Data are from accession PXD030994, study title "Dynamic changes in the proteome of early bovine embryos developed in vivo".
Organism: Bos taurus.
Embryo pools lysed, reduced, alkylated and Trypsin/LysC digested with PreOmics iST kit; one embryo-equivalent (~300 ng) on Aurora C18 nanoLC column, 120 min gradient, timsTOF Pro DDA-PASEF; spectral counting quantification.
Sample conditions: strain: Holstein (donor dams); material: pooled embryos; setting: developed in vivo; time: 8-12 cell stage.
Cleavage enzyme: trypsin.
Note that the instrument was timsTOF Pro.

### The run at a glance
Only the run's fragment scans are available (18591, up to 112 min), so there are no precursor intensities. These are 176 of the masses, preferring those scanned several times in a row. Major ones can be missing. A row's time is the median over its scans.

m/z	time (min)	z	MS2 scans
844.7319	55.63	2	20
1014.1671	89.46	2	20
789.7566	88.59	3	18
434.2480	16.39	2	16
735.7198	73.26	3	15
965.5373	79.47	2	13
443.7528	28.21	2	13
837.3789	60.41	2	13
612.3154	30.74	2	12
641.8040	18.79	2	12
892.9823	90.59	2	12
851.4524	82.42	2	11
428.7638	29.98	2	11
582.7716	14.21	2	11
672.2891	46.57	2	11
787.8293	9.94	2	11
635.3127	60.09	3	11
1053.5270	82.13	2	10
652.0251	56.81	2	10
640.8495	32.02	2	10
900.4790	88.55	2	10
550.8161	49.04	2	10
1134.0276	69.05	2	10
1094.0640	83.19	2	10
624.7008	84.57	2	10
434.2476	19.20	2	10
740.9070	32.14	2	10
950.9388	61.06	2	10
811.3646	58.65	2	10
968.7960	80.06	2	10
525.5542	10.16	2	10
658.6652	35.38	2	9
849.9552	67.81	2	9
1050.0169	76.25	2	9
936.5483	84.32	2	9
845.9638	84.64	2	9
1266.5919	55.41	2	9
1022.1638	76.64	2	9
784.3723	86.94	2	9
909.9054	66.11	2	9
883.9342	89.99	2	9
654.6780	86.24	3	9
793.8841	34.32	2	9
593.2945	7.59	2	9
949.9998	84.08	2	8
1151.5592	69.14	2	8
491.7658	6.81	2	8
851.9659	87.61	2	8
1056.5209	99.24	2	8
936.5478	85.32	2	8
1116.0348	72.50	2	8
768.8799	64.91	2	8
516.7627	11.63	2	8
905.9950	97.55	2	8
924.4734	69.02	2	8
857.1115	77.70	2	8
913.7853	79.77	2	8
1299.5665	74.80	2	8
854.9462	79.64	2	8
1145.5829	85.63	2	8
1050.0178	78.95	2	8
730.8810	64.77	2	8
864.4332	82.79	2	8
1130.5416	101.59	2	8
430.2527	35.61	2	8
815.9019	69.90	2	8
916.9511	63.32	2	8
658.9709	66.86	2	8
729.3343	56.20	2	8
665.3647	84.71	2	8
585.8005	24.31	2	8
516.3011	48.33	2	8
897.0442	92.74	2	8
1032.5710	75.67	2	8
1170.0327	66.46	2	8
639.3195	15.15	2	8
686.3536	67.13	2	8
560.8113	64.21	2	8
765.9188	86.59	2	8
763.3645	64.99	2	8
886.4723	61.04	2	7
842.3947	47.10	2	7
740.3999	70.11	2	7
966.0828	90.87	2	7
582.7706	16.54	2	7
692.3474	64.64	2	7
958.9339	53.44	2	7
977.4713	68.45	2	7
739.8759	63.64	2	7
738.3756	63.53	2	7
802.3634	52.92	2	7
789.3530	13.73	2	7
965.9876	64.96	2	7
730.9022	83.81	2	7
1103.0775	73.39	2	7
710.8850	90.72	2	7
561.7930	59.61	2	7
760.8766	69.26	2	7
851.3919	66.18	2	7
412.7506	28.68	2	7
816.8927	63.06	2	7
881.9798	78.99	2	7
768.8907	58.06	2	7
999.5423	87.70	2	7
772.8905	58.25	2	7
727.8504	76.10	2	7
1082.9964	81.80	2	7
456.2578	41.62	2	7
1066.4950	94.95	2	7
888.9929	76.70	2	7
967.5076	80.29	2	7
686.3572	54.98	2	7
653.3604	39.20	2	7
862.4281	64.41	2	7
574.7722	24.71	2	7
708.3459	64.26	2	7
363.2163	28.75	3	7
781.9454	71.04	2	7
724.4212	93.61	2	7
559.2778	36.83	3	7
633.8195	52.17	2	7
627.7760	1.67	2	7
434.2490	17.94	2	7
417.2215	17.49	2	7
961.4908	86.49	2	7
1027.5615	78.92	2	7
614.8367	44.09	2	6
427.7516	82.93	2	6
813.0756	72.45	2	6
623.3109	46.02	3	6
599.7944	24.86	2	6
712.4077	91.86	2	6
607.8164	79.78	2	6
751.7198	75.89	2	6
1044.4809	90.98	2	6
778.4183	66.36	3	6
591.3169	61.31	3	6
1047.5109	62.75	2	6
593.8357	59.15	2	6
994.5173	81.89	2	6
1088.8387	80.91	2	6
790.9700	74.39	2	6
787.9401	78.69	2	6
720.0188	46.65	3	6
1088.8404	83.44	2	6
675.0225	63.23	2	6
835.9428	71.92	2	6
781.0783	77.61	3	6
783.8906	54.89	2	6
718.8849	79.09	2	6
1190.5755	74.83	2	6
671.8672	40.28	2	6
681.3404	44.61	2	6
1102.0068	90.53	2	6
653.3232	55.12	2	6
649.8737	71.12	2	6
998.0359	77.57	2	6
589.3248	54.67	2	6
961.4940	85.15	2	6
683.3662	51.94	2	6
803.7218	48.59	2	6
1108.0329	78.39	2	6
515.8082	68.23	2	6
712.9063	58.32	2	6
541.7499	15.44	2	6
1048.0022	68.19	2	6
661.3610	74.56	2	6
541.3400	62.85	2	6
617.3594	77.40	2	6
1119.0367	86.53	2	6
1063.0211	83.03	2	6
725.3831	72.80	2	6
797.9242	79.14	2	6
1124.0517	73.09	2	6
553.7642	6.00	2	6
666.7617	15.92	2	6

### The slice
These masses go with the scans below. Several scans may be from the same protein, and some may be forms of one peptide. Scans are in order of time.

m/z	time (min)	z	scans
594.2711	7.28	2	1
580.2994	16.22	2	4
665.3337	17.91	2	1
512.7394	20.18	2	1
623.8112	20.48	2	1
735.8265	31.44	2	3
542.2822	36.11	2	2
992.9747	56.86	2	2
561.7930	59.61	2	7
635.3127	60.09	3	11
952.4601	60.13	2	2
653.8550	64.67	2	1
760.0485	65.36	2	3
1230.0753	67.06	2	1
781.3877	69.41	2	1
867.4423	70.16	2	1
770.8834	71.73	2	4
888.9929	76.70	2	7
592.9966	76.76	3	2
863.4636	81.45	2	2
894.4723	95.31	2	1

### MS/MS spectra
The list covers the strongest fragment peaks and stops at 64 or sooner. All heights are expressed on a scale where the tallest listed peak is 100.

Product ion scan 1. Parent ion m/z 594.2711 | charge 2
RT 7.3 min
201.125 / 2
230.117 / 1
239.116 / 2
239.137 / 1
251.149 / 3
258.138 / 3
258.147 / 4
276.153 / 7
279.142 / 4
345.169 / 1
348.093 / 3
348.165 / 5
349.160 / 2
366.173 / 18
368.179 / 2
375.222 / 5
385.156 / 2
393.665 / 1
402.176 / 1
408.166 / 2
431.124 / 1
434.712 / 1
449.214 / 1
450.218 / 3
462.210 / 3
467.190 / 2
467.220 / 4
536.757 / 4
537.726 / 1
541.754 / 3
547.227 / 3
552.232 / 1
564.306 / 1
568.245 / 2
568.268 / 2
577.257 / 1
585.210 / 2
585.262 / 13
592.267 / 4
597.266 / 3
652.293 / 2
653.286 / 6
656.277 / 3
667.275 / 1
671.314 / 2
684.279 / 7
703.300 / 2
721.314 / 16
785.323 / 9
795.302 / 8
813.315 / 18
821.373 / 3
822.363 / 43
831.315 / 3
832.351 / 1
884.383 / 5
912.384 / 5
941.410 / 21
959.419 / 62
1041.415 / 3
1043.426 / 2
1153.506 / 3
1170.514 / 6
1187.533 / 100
Putative peptide: DIHTEGC(cam)VEK
How sure: very strong
From: CD63 antigen (CD63, Q9XSK2)
Assigned peaks:
| m/z | ion |
|---|---|
| 201.125 | a2 |
| 251.149 | int(IH) |
| 258.147 | y2-H2O |
| 276.153 | y2 |
| 348.165 | b3-H2O |
| 366.173 | b3 |
| 375.222 | y3 |
| 449.214 | b4-H2O |
| 467.220 | b4 |
| 536.757 | y9^2 |
| 585.262 | precursor-H2O^2 |
| 592.267 | y5 |
| 653.286 | b6 |
| 703.300 | y6-H2O |
| 721.314 | y6 |
| 785.323 | a7 |
| 795.302 | b7-H2O |
| 813.315 | b7 |
| 822.363 | y7 |
| 884.383 | a8 |
| 912.384 | b8 |
| 941.410 | y8-H2O |
| 959.419 | y8 |
| 1041.415 | b9 |
| 1187.533 | precursor |

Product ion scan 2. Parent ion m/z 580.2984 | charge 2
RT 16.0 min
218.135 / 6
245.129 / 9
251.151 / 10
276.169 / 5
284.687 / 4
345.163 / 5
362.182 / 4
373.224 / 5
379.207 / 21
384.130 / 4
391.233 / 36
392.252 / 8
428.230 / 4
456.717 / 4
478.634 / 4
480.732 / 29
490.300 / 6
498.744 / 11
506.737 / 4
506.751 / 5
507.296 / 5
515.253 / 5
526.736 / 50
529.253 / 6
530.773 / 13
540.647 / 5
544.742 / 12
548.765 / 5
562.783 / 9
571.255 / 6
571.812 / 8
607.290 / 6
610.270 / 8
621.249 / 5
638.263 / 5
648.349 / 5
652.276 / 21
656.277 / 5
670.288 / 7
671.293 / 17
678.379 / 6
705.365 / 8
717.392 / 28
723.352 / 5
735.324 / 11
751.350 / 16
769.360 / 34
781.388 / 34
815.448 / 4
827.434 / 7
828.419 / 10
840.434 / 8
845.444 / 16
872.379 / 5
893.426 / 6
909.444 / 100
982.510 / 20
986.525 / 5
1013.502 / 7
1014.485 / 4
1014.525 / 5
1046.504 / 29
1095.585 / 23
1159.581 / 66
Putative peptide: LHQGM(ox)SVPFK
How sure: very strong
From: Ragulator complex protein LAMTOR4 (LAMTOR4, Q2M2U3)
Assigned peaks:
| m/z | ion |
|---|---|
| 245.129 | int(PF) |
| 251.151 | b2 |
| 276.169 | y2-H2O |
| 362.182 | b3-NH3 |
| 373.224 | y3-H2O |
| 379.207 | b3 |
| 391.233 | y3 |
| 490.300 | y4 |
| 652.276 | b6-H2O |
| 670.288 | b6 |
| 705.365 | b7-CH4SO |
| 717.392 | y7-CH4SO |
| 751.350 | b7-H2O |
| 769.360 | b7 |
| 781.388 | y7 |
| 845.444 | y8-CH4SO |
| 909.444 | y8 |
| 982.510 | y9-CH4SO |
| 1046.504 | y9 |
| 1159.581 | precursor |

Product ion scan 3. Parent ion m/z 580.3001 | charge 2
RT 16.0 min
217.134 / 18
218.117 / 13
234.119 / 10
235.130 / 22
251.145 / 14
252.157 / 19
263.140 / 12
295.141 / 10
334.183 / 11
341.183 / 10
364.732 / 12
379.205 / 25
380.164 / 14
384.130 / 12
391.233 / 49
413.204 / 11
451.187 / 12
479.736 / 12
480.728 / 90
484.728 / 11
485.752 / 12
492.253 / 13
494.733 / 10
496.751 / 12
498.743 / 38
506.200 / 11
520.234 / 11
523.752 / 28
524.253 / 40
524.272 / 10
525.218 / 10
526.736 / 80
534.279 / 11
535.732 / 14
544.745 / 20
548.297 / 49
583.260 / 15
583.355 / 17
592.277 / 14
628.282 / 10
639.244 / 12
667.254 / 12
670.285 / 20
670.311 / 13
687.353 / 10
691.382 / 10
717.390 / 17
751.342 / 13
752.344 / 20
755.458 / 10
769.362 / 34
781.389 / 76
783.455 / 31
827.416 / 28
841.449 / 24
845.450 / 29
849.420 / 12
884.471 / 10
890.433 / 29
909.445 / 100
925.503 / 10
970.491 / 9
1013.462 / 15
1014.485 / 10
Same precursor as scan 2 and at about the same time. The peaks in common include scan 2's b2, b3, b6, b7, y3, y7 and y8.
Putative peptide: LHQGM(ox)SVPFK
How sure: very strong
From: Ragulator complex protein LAMTOR4 (LAMTOR4, Q2M2U3)
Assigned peaks:
| m/z | ion |
|---|---|
| 251.145 | b2 |
| 379.205 | b3 |
| 391.233 | y3 |
| 523.752 | y9^2 |
| 548.297 | precursor-CH4SO^2 |
| 583.260 | b5 |
| 670.285 | b6 |
| 717.390 | y7-CH4SO |
| 751.342 | b7-H2O |
| 752.344 | b7-NH3 |
| 769.362 | b7 |
| 781.389 | y7 |
| 845.450 | y8-CH4SO |
| 909.445 | y8 |
| 1013.462 | b9 |

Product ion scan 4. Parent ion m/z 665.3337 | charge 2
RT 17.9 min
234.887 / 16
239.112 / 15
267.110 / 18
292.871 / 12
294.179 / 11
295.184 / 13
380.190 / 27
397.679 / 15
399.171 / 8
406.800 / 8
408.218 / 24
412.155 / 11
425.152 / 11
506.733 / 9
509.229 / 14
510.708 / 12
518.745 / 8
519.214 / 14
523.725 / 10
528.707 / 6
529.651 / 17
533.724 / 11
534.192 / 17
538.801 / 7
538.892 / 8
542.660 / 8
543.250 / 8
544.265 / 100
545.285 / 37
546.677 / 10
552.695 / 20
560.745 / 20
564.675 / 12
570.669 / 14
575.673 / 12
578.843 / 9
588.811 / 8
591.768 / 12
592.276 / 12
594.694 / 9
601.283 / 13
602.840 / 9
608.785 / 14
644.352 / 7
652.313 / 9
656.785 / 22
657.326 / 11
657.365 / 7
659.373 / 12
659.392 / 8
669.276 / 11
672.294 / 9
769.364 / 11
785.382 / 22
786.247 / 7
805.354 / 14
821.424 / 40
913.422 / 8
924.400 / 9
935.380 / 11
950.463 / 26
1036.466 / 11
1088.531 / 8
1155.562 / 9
Putative peptide: LEHEYIHNFK
How sure: very strong
From: Microtubule-associated protein RP/EB family member 2 (MAPRE2, Q3SZP2)
Assigned peaks:
| m/z | ion |
|---|---|
| 294.179 | y2 |
| 380.190 | b3 |
| 399.171 | int(HNF) |
| 408.218 | y3 |
| 509.229 | b4 |
| 518.745 | b8^2 |
| 543.250 | int(HEYI) |
| 544.265 | y8^2 |
| 545.285 | y4 |
| 592.276 | b9^2 |
| 608.785 | y9^2 |
| 672.294 | b5 |
| 785.382 | b6 |
| 821.424 | y6 |
| 950.463 | y7 |
| 1036.466 | b8 |

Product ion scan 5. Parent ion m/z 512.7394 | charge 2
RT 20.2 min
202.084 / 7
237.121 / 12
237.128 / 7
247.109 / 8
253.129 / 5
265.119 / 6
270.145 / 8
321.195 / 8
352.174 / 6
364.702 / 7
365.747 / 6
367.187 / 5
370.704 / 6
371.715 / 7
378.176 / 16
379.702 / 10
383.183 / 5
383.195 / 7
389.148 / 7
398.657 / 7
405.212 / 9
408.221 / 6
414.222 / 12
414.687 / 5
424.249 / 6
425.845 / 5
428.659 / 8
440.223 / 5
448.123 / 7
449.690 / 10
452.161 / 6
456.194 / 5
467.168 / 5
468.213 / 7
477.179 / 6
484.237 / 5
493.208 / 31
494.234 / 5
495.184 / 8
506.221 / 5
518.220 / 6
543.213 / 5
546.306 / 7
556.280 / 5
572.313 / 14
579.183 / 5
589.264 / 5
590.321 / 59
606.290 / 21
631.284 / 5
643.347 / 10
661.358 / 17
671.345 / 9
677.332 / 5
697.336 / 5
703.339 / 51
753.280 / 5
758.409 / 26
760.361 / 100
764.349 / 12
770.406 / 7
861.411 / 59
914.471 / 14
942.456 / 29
Putative peptide: YTGPLDC(cam)AK
How sure: very strong
From: Mitochondrial carnitine/acylcarnitine carrier protein (SLC25A20, Q3SZA4)
Assigned peaks:
| m/z | ion |
|---|---|
| 237.121 | a2 |
| 247.109 | y4^2 |
| 265.119 | b2 |
| 352.174 | y6^2 |
| 378.176 | y3 |
| 389.148 | int(LDC(cam)) |
| 493.208 | y4 |
| 589.264 | y5-NH3 |
| 606.290 | y5 |
| 703.339 | y6 |
| 760.361 | y7 |
| 861.411 | y8 |

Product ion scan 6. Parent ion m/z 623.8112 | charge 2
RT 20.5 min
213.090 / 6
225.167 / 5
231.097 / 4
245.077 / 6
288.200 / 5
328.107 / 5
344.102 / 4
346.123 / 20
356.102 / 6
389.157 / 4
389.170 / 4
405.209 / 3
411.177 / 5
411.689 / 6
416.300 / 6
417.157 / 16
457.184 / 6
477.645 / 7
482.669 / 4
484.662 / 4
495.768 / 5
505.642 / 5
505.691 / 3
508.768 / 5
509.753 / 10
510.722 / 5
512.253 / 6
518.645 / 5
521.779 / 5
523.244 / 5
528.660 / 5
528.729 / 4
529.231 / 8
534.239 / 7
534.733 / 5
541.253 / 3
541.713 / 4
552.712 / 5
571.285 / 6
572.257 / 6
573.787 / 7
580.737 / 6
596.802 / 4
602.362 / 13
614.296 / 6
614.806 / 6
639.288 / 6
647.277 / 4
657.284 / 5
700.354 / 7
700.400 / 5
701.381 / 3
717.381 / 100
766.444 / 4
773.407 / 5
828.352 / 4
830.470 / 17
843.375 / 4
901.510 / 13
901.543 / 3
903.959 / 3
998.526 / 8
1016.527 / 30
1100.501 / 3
Putative peptide: TEDAIDGERLK
How sure: very strong
From: Complement C3 (C3, Q2UVX4)
Assigned peaks:
| m/z | ion |
|---|---|
| 213.090 | b2-H2O |
| 231.097 | b2 |
| 245.077 | int(ED) |
| 346.123 | b3 |
| 416.300 | y3 |
| 417.157 | b4 |
| 508.768 | y9^2 |
| 602.362 | y5 |
| 614.806 | precursor-H2O^2 |
| 700.354 | y6-NH3 |
| 717.381 | y6 |
| 830.470 | y7 |
| 901.510 | y8 |
| 998.526 | y9-H2O |
| 1016.527 | y9 |
| 1100.501 | b10 |

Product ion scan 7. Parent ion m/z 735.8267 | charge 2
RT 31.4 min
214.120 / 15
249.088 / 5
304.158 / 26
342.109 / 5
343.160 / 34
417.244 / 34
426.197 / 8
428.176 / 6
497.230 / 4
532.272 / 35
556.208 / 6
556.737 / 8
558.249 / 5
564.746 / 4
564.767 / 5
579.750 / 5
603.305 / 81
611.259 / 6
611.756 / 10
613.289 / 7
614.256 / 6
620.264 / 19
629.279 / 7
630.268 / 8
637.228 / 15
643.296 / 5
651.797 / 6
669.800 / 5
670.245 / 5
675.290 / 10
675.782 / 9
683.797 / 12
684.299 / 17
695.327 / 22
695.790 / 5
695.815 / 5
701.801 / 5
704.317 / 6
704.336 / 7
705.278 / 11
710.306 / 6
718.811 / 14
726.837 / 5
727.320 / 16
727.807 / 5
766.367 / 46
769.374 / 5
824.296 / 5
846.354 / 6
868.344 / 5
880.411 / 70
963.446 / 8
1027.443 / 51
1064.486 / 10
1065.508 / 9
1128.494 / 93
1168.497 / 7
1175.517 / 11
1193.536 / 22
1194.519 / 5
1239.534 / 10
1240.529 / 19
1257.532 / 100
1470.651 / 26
Putative peptide: NVETM(ox)NYADIER
How sure: very strong
From: Dihydrolipoyllysine-residue succinyltransferase component of 2-oxoglutarate dehydrogenase complex, mitochondrial (DLST, P11179)
Assigned peaks:
| m/z | ion |
|---|---|
| 214.120 | b2 |
| 249.088 | int(TM(ox)) |
| 304.158 | y2 |
| 343.160 | b3 |
| 417.244 | y3 |
| 426.197 | b4-H2O |
| 532.272 | y4 |
| 564.746 | y9^2 |
| 603.305 | y5 |
| 620.264 | y10-H2O^2 |
| 629.279 | y10^2 |
| 669.800 | y11-H2O^2 |
| 705.278 | b6 |
| 727.320 | precursor-NH3^2 |
| 766.367 | y6 |
| 868.344 | b7 |
| 880.411 | y7 |
| 963.446 | y8-CH4SO |
| 1027.443 | y8 |
| 1064.486 | y9-CH4SO |
| 1128.494 | y9 |
| 1193.536 | y10-CH4SO |
| 1239.534 | y10-H2O |
| 1240.529 | y10-NH3 |
| 1257.532 | y10 |
| 1470.651 | precursor |

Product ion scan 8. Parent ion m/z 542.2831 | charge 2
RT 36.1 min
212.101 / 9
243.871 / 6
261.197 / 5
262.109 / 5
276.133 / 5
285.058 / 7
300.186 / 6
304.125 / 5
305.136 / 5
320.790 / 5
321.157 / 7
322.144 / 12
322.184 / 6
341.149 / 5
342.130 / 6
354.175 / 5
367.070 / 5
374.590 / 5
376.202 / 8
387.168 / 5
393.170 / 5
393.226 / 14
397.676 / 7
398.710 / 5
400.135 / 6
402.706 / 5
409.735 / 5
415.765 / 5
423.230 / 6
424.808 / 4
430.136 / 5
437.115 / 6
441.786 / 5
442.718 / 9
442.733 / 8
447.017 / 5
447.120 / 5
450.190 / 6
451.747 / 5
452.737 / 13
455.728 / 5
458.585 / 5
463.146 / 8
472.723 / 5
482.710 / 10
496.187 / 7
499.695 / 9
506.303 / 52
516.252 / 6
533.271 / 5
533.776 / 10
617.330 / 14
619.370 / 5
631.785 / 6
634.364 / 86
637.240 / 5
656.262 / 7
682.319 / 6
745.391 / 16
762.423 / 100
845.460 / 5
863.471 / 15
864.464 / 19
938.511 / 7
Putative peptide: GYTQQLAFR
How sure: very strong
From: Complement C3 (C3, Q2UVX4)
Assigned peaks:
| m/z | ion |
|---|---|
| 304.125 | b3-H2O |
| 322.144 | b3 |
| 322.184 | y2 |
| 376.202 | y3-NH3 |
| 393.226 | y3 |
| 423.230 | y7-H2O^2 |
| 450.190 | b4 |
| 506.303 | y4 |
| 533.271 | precursor-H2O^2 |
| 533.776 | precursor-NH3^2 |
| 617.330 | y5-NH3 |
| 634.364 | y5 |
| 745.391 | y6-NH3 |
| 762.423 | y6 |
| 845.460 | y7-H2O |
| 863.471 | y7 |

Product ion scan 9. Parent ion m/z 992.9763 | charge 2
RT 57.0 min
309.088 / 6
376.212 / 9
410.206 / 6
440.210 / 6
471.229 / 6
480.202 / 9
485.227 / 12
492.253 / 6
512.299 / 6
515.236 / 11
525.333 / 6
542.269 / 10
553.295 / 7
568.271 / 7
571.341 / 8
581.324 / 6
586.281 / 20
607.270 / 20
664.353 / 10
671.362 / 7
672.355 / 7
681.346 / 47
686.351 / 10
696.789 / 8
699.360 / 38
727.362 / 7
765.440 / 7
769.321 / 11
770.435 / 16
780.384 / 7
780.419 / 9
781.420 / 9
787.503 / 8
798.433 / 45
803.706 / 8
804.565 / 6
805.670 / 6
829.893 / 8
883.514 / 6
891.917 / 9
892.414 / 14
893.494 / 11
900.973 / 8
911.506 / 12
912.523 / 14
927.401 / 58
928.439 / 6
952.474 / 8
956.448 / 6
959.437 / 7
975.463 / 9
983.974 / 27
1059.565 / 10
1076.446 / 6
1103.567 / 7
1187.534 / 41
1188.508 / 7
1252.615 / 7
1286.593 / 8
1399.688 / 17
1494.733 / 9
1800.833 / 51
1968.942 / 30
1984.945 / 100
Putative peptide: AIQDGTIVLM(ox)GTYDDGATK
How sure: very strong
From: Protein FAM3C (FAM3C, A5PKI3)
Assigned peaks:
| m/z | ion |
|---|---|
| 376.212 | y4 |
| 410.206 | b4-H2O |
| 485.227 | b5 |
| 568.271 | b6-H2O |
| 586.281 | b6 |
| 681.346 | b7-H2O |
| 699.360 | b7 |
| 769.321 | y7 |
| 770.435 | a8 |
| 780.419 | b8-H2O |
| 781.420 | b8-NH3 |
| 798.433 | b8 |
| 891.917 | y17-H2O^2 |
| 892.414 | y17-NH3^2 |
| 893.494 | b9-H2O |
| 911.506 | b9 |
| 927.401 | y9 |
| 983.974 | precursor-H2O^2 |
| 1187.534 | y11 |
| 1286.593 | y12 |
| 1399.688 | y13 |
| 1494.733 | b14 |
| 1800.833 | y17 |
| 1984.945 | precursor |

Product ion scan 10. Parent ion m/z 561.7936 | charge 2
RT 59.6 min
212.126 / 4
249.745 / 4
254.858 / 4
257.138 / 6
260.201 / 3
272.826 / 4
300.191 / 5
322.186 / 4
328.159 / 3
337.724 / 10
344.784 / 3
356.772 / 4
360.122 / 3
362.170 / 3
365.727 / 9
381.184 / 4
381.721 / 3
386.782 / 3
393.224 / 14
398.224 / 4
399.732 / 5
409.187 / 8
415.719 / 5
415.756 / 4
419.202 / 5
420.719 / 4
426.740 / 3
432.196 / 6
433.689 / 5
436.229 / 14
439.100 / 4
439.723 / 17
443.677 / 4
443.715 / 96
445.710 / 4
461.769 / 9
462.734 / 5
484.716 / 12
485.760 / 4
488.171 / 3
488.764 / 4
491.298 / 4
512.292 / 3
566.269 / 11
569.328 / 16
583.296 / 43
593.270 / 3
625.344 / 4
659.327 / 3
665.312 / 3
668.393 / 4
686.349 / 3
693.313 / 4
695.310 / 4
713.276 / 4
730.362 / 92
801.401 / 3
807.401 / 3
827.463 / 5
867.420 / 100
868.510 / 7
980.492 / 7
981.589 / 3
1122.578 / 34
Putative peptide: AALHFFNFR
How sure: very strong
From: Retinoic acid receptor responder (Tazarotene induced) 1 (RARRES1, Q0P5D6)
Assigned peaks:
| m/z | ion |
|---|---|
| 322.186 | y2 |
| 393.224 | b4 |
| 409.187 | int(FFN) |
| 419.202 | y3-NH3 |
| 436.229 | y3 |
| 566.269 | y4-NH3 |
| 583.296 | y4 |
| 730.362 | y5 |
| 801.401 | b7 |
| 867.420 | y6 |
| 1122.578 | precursor |

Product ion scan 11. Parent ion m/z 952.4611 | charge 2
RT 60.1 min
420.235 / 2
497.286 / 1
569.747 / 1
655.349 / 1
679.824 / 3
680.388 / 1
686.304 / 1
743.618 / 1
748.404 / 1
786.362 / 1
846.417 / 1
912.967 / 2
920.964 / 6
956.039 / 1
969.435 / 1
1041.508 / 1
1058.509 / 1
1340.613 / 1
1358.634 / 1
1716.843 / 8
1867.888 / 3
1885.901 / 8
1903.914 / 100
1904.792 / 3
Putative peptide: STPFLHYYM(ox)SQISSVK
How sure: strong
From: Retinoic acid receptor responder (Tazarotene induced) 1 (RARRES1, Q0P5D6)
Assigned peaks:
| m/z | ion |
|---|---|
| 569.747 | b9-H2O^2 |
| 679.824 | y11^2 |
| 686.304 | b11^2 |
| 786.362 | b13^2 |
| 846.417 | b7 |
| 1058.509 | y9 |
| 1340.613 | y11-H2O |
| 1358.634 | y11 |
| 1903.914 | precursor |

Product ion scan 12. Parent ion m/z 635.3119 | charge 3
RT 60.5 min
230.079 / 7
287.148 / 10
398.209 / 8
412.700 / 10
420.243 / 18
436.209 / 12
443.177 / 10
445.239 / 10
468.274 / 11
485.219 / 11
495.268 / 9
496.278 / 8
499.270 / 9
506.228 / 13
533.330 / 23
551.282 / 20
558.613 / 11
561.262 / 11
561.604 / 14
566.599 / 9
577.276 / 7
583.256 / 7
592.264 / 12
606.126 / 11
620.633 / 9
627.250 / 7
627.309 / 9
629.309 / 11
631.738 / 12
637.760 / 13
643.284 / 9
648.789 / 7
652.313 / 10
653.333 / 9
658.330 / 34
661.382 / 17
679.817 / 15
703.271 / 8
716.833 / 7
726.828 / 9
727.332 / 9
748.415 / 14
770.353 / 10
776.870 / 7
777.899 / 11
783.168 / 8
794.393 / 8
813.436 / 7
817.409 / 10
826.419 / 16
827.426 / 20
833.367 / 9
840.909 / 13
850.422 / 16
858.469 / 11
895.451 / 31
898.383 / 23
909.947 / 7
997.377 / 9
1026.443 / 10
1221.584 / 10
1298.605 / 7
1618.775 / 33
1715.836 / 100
Putative peptide: STPFLHYYM(ox)SQISSVK
How sure: very strong
From: Retinoic acid receptor responder (Tazarotene induced) 1 (RARRES1, Q0P5D6)
Assigned peaks:
| m/z | ion |
|---|---|
| 420.243 | y4 |
| 495.268 | int(PFLH) |
| 533.330 | y5 |
| 577.276 | int(LHYY) |
| 629.309 | precursor-H2O^3 |
| 658.330 | int(PFLHY) |
| 661.382 | y6 |
| 679.817 | y11^2 |
| 748.415 | y7 |
| 895.451 | y8 |
| 1221.584 | y10 |
| 1618.775 | y13 |
| 1715.836 | y14 |

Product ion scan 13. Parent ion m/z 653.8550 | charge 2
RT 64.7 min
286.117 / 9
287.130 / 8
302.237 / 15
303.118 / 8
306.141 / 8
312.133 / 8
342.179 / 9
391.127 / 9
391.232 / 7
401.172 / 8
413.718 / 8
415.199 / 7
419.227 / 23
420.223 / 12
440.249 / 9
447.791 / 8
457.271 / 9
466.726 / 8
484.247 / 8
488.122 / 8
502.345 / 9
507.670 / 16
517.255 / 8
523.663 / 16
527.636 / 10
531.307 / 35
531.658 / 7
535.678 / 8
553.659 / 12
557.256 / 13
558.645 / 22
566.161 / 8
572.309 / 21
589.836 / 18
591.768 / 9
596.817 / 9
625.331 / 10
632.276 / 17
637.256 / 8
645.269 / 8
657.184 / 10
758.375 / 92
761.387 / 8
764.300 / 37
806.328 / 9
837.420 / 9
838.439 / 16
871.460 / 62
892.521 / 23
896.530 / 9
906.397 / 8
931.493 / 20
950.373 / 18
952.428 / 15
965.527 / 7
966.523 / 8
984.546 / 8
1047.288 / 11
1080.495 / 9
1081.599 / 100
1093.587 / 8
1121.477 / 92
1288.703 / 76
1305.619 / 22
Putative peptide: QPPLIWDVNPK
How sure: very strong
From: CMP-N-acetylneuraminate-beta-galactosamide-alpha-2,3-sialyltransferase 4 (ST3GAL4, A0AAA9TT54)
Assigned peaks:
| m/z | ion |
|---|---|
| 306.141 | b3-NH3 |
| 415.199 | int(IWD) |
| 419.227 | b4-NH3 |
| 440.249 | y4-NH3 |
| 457.271 | y4 |
| 572.309 | y5 |
| 589.836 | y10^2 |
| 625.331 | int(PLIWD) |
| 758.375 | y6 |
| 871.460 | y7 |
| 931.493 | b8-H2O |
| 966.523 | y8-H2O |
| 984.546 | y8 |
| 1081.599 | y9 |

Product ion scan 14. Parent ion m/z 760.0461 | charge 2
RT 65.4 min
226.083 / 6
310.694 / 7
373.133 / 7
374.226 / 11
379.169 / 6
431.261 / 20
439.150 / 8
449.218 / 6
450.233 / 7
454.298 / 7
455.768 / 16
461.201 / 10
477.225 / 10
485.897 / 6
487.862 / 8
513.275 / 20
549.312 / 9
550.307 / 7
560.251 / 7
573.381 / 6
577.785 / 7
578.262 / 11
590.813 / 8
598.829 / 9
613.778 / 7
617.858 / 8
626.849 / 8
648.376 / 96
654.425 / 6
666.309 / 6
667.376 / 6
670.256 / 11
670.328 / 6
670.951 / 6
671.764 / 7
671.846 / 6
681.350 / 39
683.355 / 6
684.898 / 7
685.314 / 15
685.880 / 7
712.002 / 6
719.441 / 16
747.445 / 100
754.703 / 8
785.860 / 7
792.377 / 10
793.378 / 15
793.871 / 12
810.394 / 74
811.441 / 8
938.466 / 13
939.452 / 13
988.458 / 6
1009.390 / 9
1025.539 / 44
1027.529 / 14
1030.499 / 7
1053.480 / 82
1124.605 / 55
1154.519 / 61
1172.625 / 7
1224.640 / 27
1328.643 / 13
Putative peptide: unidentified

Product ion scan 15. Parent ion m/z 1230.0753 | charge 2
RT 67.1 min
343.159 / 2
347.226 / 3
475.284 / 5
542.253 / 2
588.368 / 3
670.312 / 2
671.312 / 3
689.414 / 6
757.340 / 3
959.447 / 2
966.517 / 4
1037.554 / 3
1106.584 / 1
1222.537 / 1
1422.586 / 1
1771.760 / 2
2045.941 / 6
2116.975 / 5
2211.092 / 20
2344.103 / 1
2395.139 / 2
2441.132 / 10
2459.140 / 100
Putative peptide: DNLAQQSFNM(ox)EQANYTIQSLK
How sure: very strong
From: Charged multivesicular body protein 5 (CHMP5, F1MZV2)
Assigned peaks:
| m/z | ion |
|---|---|
| 343.159 | b3 |
| 347.226 | y3 |
| 475.284 | y4 |
| 542.253 | b5 |
| 588.368 | y5 |
| 670.312 | b6 |
| 689.414 | y6 |
| 757.340 | b7 |
| 959.447 | y16^2 |
| 966.517 | y8 |
| 1037.554 | y9 |
| 1422.586 | b12 |
| 2045.941 | y17 |
| 2116.975 | y18 |
| 2344.103 | y20 |
| 2459.140 | precursor |

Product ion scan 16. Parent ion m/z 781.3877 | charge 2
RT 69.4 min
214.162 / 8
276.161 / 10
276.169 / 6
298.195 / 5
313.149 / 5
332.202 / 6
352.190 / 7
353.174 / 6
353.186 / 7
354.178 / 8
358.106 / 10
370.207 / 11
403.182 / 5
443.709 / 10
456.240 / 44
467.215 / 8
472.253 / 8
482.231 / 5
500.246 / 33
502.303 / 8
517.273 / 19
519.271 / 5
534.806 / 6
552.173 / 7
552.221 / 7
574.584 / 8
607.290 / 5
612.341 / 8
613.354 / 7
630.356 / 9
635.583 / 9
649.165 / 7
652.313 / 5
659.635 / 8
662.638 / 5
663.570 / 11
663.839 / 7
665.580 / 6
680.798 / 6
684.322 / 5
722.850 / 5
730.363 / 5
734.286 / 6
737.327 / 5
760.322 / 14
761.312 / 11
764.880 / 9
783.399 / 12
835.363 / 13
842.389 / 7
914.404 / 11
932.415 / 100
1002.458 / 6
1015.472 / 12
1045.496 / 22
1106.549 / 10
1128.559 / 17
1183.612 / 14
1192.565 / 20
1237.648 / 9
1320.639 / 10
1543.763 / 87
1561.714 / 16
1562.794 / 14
Putative peptide: QLQFLPLDDSEEK
How sure: strong
From: M-phase phosphoprotein 9 (MPHOSPH9, A0A3Q1MSF7)
Assigned peaks:
| m/z | ion |
|---|---|
| 370.207 | b3 |
| 500.246 | b4-NH3 |
| 517.273 | b4 |
| 612.341 | b5-H2O |
| 630.356 | b5 |
| 835.363 | y7 |
| 914.404 | y8-H2O |
| 932.415 | y8 |
| 1045.496 | y9 |
| 1192.565 | y10 |

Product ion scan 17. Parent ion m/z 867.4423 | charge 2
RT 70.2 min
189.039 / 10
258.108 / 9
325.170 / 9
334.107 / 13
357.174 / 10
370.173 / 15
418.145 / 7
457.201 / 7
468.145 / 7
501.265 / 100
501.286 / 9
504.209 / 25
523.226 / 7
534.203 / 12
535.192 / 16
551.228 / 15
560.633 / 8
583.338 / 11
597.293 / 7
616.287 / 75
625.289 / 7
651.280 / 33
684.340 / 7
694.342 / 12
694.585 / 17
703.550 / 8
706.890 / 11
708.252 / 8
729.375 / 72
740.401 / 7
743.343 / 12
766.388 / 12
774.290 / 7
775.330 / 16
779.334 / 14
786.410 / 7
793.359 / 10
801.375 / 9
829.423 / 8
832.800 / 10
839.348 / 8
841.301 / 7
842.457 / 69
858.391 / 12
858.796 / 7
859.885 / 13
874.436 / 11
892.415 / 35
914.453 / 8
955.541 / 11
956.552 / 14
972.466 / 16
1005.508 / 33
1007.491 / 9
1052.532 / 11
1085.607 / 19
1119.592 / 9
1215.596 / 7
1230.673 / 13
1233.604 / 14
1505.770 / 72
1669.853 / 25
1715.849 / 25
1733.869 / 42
Putative peptide: VEQM(ox)FQILLDPQEK
How sure: very strong
From: Protein unc-45 homolog A (UNC45A, A0AAA9T3T4)
Assigned peaks:
| m/z | ion |
|---|---|
| 258.108 | int(EQ) |
| 357.174 | b3 |
| 501.265 | y4 |
| 504.209 | b4 |
| 551.228 | int(QM(ox)FQ) |
| 616.287 | y5 |
| 651.280 | b5 |
| 729.375 | y6 |
| 779.334 | b6 |
| 842.457 | y7 |
| 892.415 | b7 |
| 955.541 | y8 |
| 1005.508 | b8 |
| 1215.596 | b10-H2O |
| 1230.673 | y10 |
| 1233.604 | b10 |
| 1505.770 | y12 |
| 1733.869 | precursor |

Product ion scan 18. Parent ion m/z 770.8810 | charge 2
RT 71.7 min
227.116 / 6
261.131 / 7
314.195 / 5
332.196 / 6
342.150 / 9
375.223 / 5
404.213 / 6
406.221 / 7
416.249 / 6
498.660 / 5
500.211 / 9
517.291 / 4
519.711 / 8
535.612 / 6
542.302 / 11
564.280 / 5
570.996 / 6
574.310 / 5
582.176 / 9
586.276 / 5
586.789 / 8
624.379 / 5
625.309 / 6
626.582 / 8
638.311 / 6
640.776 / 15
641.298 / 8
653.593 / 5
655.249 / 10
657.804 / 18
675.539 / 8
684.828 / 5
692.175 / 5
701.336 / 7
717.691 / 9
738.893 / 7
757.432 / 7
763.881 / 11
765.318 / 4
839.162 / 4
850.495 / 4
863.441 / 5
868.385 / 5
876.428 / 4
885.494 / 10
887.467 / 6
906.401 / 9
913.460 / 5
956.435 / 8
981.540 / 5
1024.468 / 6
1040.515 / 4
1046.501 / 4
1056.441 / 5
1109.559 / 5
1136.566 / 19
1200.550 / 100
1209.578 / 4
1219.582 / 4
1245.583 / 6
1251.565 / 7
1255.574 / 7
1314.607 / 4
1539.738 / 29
Putative peptide: ILNPFYM(ox)EIAADK
How sure: strong
From: CMP-N-acetylneuraminate-beta-galactosamide-alpha-2,3-sialyltransferase 4 (ST3GAL4, A0AAA9TT54)
Assigned peaks:
| m/z | ion |
|---|---|
| 404.213 | y4 |
| 517.291 | y5 |
| 657.804 | y11^2 |
| 956.435 | y8 |
| 1024.468 | b8 |
| 1200.550 | y10 |
| 1314.607 | y11 |

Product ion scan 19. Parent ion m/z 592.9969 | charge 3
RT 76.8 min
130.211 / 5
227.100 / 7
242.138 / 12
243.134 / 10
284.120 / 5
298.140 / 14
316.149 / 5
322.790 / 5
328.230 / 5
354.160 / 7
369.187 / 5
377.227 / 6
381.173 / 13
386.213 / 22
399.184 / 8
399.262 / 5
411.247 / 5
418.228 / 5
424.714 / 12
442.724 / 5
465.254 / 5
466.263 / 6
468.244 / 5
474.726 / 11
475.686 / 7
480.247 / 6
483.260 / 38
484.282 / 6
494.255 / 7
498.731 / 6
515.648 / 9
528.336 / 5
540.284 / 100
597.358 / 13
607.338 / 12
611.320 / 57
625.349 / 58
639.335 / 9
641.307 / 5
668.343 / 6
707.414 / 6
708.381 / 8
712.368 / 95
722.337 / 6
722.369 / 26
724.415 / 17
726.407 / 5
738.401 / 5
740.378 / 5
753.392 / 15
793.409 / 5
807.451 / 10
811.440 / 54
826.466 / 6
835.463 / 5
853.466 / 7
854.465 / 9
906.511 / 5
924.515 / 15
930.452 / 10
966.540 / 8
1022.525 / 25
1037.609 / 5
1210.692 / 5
Putative peptide: ELVPEATLLVTAGPPGGR
How sure: very strong
From: NLR family pyrin domain containing 13 (NLRP13, G3MYV6)
Assigned peaks:
| m/z | ion |
|---|---|
| 227.100 | int(PE) |
| 242.138 | y5^2 |
| 243.134 | b2 |
| 298.140 | int(PEA) |
| 369.187 | y4-NH3 |
| 386.213 | y4 |
| 399.184 | int(PEAT) |
| 483.260 | y5 |
| 540.284 | y6 |
| 611.320 | y7 |
| 625.349 | int(PEATLL) |
| 639.335 | b6 |
| 712.368 | y8 |
| 722.369 | b7-H2O |
| 740.378 | b7 |
| 811.440 | y9 |
| 835.463 | b8-H2O |
| 853.466 | b8 |
| 906.511 | y10-H2O |
| 924.515 | y10 |
| 966.540 | b9 |
| 1037.609 | y11 |

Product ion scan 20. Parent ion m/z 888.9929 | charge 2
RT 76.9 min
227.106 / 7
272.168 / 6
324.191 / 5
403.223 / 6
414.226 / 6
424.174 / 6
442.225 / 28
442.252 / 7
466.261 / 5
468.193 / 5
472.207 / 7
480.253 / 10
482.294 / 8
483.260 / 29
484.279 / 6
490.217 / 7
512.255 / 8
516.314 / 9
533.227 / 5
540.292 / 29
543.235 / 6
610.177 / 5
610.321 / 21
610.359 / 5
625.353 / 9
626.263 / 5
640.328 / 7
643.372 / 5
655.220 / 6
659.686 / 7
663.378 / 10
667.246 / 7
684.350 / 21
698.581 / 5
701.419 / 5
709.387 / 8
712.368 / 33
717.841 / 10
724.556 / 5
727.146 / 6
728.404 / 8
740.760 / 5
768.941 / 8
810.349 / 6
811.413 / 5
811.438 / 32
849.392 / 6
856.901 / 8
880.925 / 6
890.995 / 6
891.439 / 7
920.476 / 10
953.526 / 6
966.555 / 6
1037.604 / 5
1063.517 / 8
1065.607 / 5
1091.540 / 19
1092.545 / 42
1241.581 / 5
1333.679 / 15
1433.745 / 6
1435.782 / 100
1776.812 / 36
The same neutral mass as scan 19, at another charge and at about the same time. Recurring here: that scan's b9, y5, y6, y8, y9 and y11.
Putative peptide: ELVPEATLLVTAGPPGGR
How sure: strong
From: NLR family pyrin domain containing 13 (NLRP13, G3MYV6)
Assigned peaks:
| m/z | ion |
|---|---|
| 324.191 | b3-H2O |
| 483.260 | y5 |
| 540.292 | y6 |
| 625.353 | int(PEATLL) |
| 709.387 | y15-H2O^2 |
| 712.368 | y8 |
| 811.438 | y9 |
| 966.555 | b9 |
| 1037.604 | y11 |
| 1065.607 | b10 |
| 1435.782 | y15 |

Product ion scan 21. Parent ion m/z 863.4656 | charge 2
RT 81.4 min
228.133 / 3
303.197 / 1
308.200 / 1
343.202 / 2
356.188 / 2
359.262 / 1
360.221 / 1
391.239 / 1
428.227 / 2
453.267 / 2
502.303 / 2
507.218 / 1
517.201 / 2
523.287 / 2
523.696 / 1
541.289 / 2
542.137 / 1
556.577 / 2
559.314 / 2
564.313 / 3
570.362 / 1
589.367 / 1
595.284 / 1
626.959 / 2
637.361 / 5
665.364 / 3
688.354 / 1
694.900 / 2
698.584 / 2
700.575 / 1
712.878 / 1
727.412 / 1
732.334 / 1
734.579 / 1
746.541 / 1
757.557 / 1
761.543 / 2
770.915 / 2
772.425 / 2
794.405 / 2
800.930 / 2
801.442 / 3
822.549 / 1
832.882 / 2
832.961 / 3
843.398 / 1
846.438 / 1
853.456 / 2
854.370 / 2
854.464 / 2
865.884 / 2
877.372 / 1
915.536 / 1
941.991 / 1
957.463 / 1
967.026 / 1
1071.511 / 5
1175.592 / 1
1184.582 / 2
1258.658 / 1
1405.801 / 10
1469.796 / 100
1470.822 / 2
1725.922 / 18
Putative peptide: GAGAPPLTM(ox)LLEGAAGVGK
How sure: very strong
From: NLR family pyrin domain containing 13 (NLRP13, G3MYV6)
Assigned peaks:
| m/z | ion |
|---|---|
| 228.133 | int(AGV) |
| 303.197 | y3 |
| 343.202 | y4-NH3 |
| 360.221 | y4 |
| 502.303 | y6 |
| 559.314 | y7 |
| 564.313 | b7 |
| 637.361 | a8 |
| 665.364 | b8 |
| 688.354 | y8 |
| 770.915 | y16^2 |
| 801.442 | y9 |
| 854.464 | precursor-H2O^2 |
| 1258.658 | y13-NH3 |
| 1405.801 | y15-CH4SO |
| 1469.796 | y15 |

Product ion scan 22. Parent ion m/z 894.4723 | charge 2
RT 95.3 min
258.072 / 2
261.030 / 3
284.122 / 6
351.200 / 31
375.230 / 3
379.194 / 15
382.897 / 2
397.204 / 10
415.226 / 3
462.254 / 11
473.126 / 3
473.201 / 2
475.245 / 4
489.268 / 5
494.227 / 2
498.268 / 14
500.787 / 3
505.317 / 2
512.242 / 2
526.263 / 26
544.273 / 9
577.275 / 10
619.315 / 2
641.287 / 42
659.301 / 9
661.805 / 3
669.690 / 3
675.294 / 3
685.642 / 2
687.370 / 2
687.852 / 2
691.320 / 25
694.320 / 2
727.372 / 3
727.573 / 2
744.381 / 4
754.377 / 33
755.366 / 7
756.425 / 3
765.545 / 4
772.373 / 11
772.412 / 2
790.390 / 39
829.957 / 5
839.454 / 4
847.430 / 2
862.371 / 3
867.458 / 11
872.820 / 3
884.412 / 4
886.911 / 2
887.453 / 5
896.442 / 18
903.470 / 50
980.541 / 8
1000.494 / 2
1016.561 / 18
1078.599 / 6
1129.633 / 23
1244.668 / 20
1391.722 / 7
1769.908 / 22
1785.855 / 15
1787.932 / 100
Putative peptide: EPGLFDLIIVNDSLDK
How sure: very strong
From: Guanylate kinase (GUK1, P46195)
Assigned peaks:
| m/z | ion |
|---|---|
| 284.122 | b3 |
| 375.230 | y3 |
| 379.194 | b4-H2O |
| 397.204 | b4 |
| 462.254 | y4 |
| 489.268 | int(LFDL) |
| 526.263 | b5-H2O |
| 544.273 | b5 |
| 577.275 | y5 |
| 641.287 | b6-H2O |
| 659.301 | b6 |
| 687.370 | y12-H2O^2 |
| 687.852 | y12-NH3^2 |
| 691.320 | y6 |
| 754.377 | b7-H2O |
| 772.373 | b7 |
| 772.412 | y14-H2O^2 |
| 790.390 | y7 |
| 829.957 | y15^2 |
| 867.458 | b8-H2O |
| 903.470 | y8 |
| 980.541 | b9-H2O |
| 1016.561 | y9 |
| 1129.633 | y10 |
| 1244.668 | y11 |
| 1391.722 | y12 |
| 1787.932 | precursor |

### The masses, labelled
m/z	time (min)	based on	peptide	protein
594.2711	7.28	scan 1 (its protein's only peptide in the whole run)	DIHTEGC(cam)VEK	CD63 (rests on one peptide)
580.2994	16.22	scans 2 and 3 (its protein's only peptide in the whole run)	LHQGM(ox)SVPFK	LAMTOR4 (rests on one peptide)
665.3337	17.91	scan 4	LEHEYIHNFK	MAPRE2
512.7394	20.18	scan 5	YTGPLDC(cam)AK	SLC25A20
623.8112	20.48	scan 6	TEDAIDGERLK	C3
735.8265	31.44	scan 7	NVETM(ox)NYADIER	DLST
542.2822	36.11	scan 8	GYTQQLAFR	C3
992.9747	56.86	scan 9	AIQDGTIVLM(ox)GTYDDGATK	FAM3C
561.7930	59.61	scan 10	AALHFFNFR	RARRES1
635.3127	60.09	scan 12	STPFLHYYM(ox)SQISSVK	RARRES1
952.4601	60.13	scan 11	STPFLHYYM(ox)SQISSVK	RARRES1
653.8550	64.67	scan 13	QPPLIWDVNPK	ST3GAL4
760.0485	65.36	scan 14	unknown	-
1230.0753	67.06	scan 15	DNLAQQSFNM(ox)EQANYTIQSLK	CHMP5
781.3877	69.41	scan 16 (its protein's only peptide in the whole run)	QLQFLPLDDSEEK	MPHOSPH9 (rests on one peptide)
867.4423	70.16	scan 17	VEQM(ox)FQILLDPQEK	UNC45A
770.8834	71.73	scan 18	ILNPFYM(ox)EIAADK	ST3GAL4
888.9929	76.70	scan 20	ELVPEATLLVTAGPPGGR	NLRP13
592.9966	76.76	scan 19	ELVPEATLLVTAGPPGGR	NLRP13
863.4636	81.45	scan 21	GAGAPPLTM(ox)LLEGAAGVGK	NLRP13
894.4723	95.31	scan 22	EPGLFDLIIVNDSLDK	GUK1

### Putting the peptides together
- Scans 6 and 8: 2 peptides of Complement C3 (C3, Q2UVX4). These scans cover residues 990-1000 and 1051-1059 of its 1661 residues.
- Scans 10, 11 and 12: 2 peptides of Retinoic acid receptor responder (Tazarotene induced) 1 (RARRES1, Q0P5D6). These scans cover residues 64-72 and 202-217 of its 289 residues.
- Scans 13 and 18: 2 peptides of CMP-N-acetylneuraminate-beta-galactosamide-alpha-2,3-sialyltransferase 4 (ST3GAL4, A0AAA9TT54). These scans cover residues 309-319 and 323-335 of its 425 residues.
- Scans 19, 20 and 21: 2 peptides of NLR family pyrin domain containing 13 (NLRP13, G3MYV6). These scans cover residues 171-189 and 296-313 of its 1089 residues.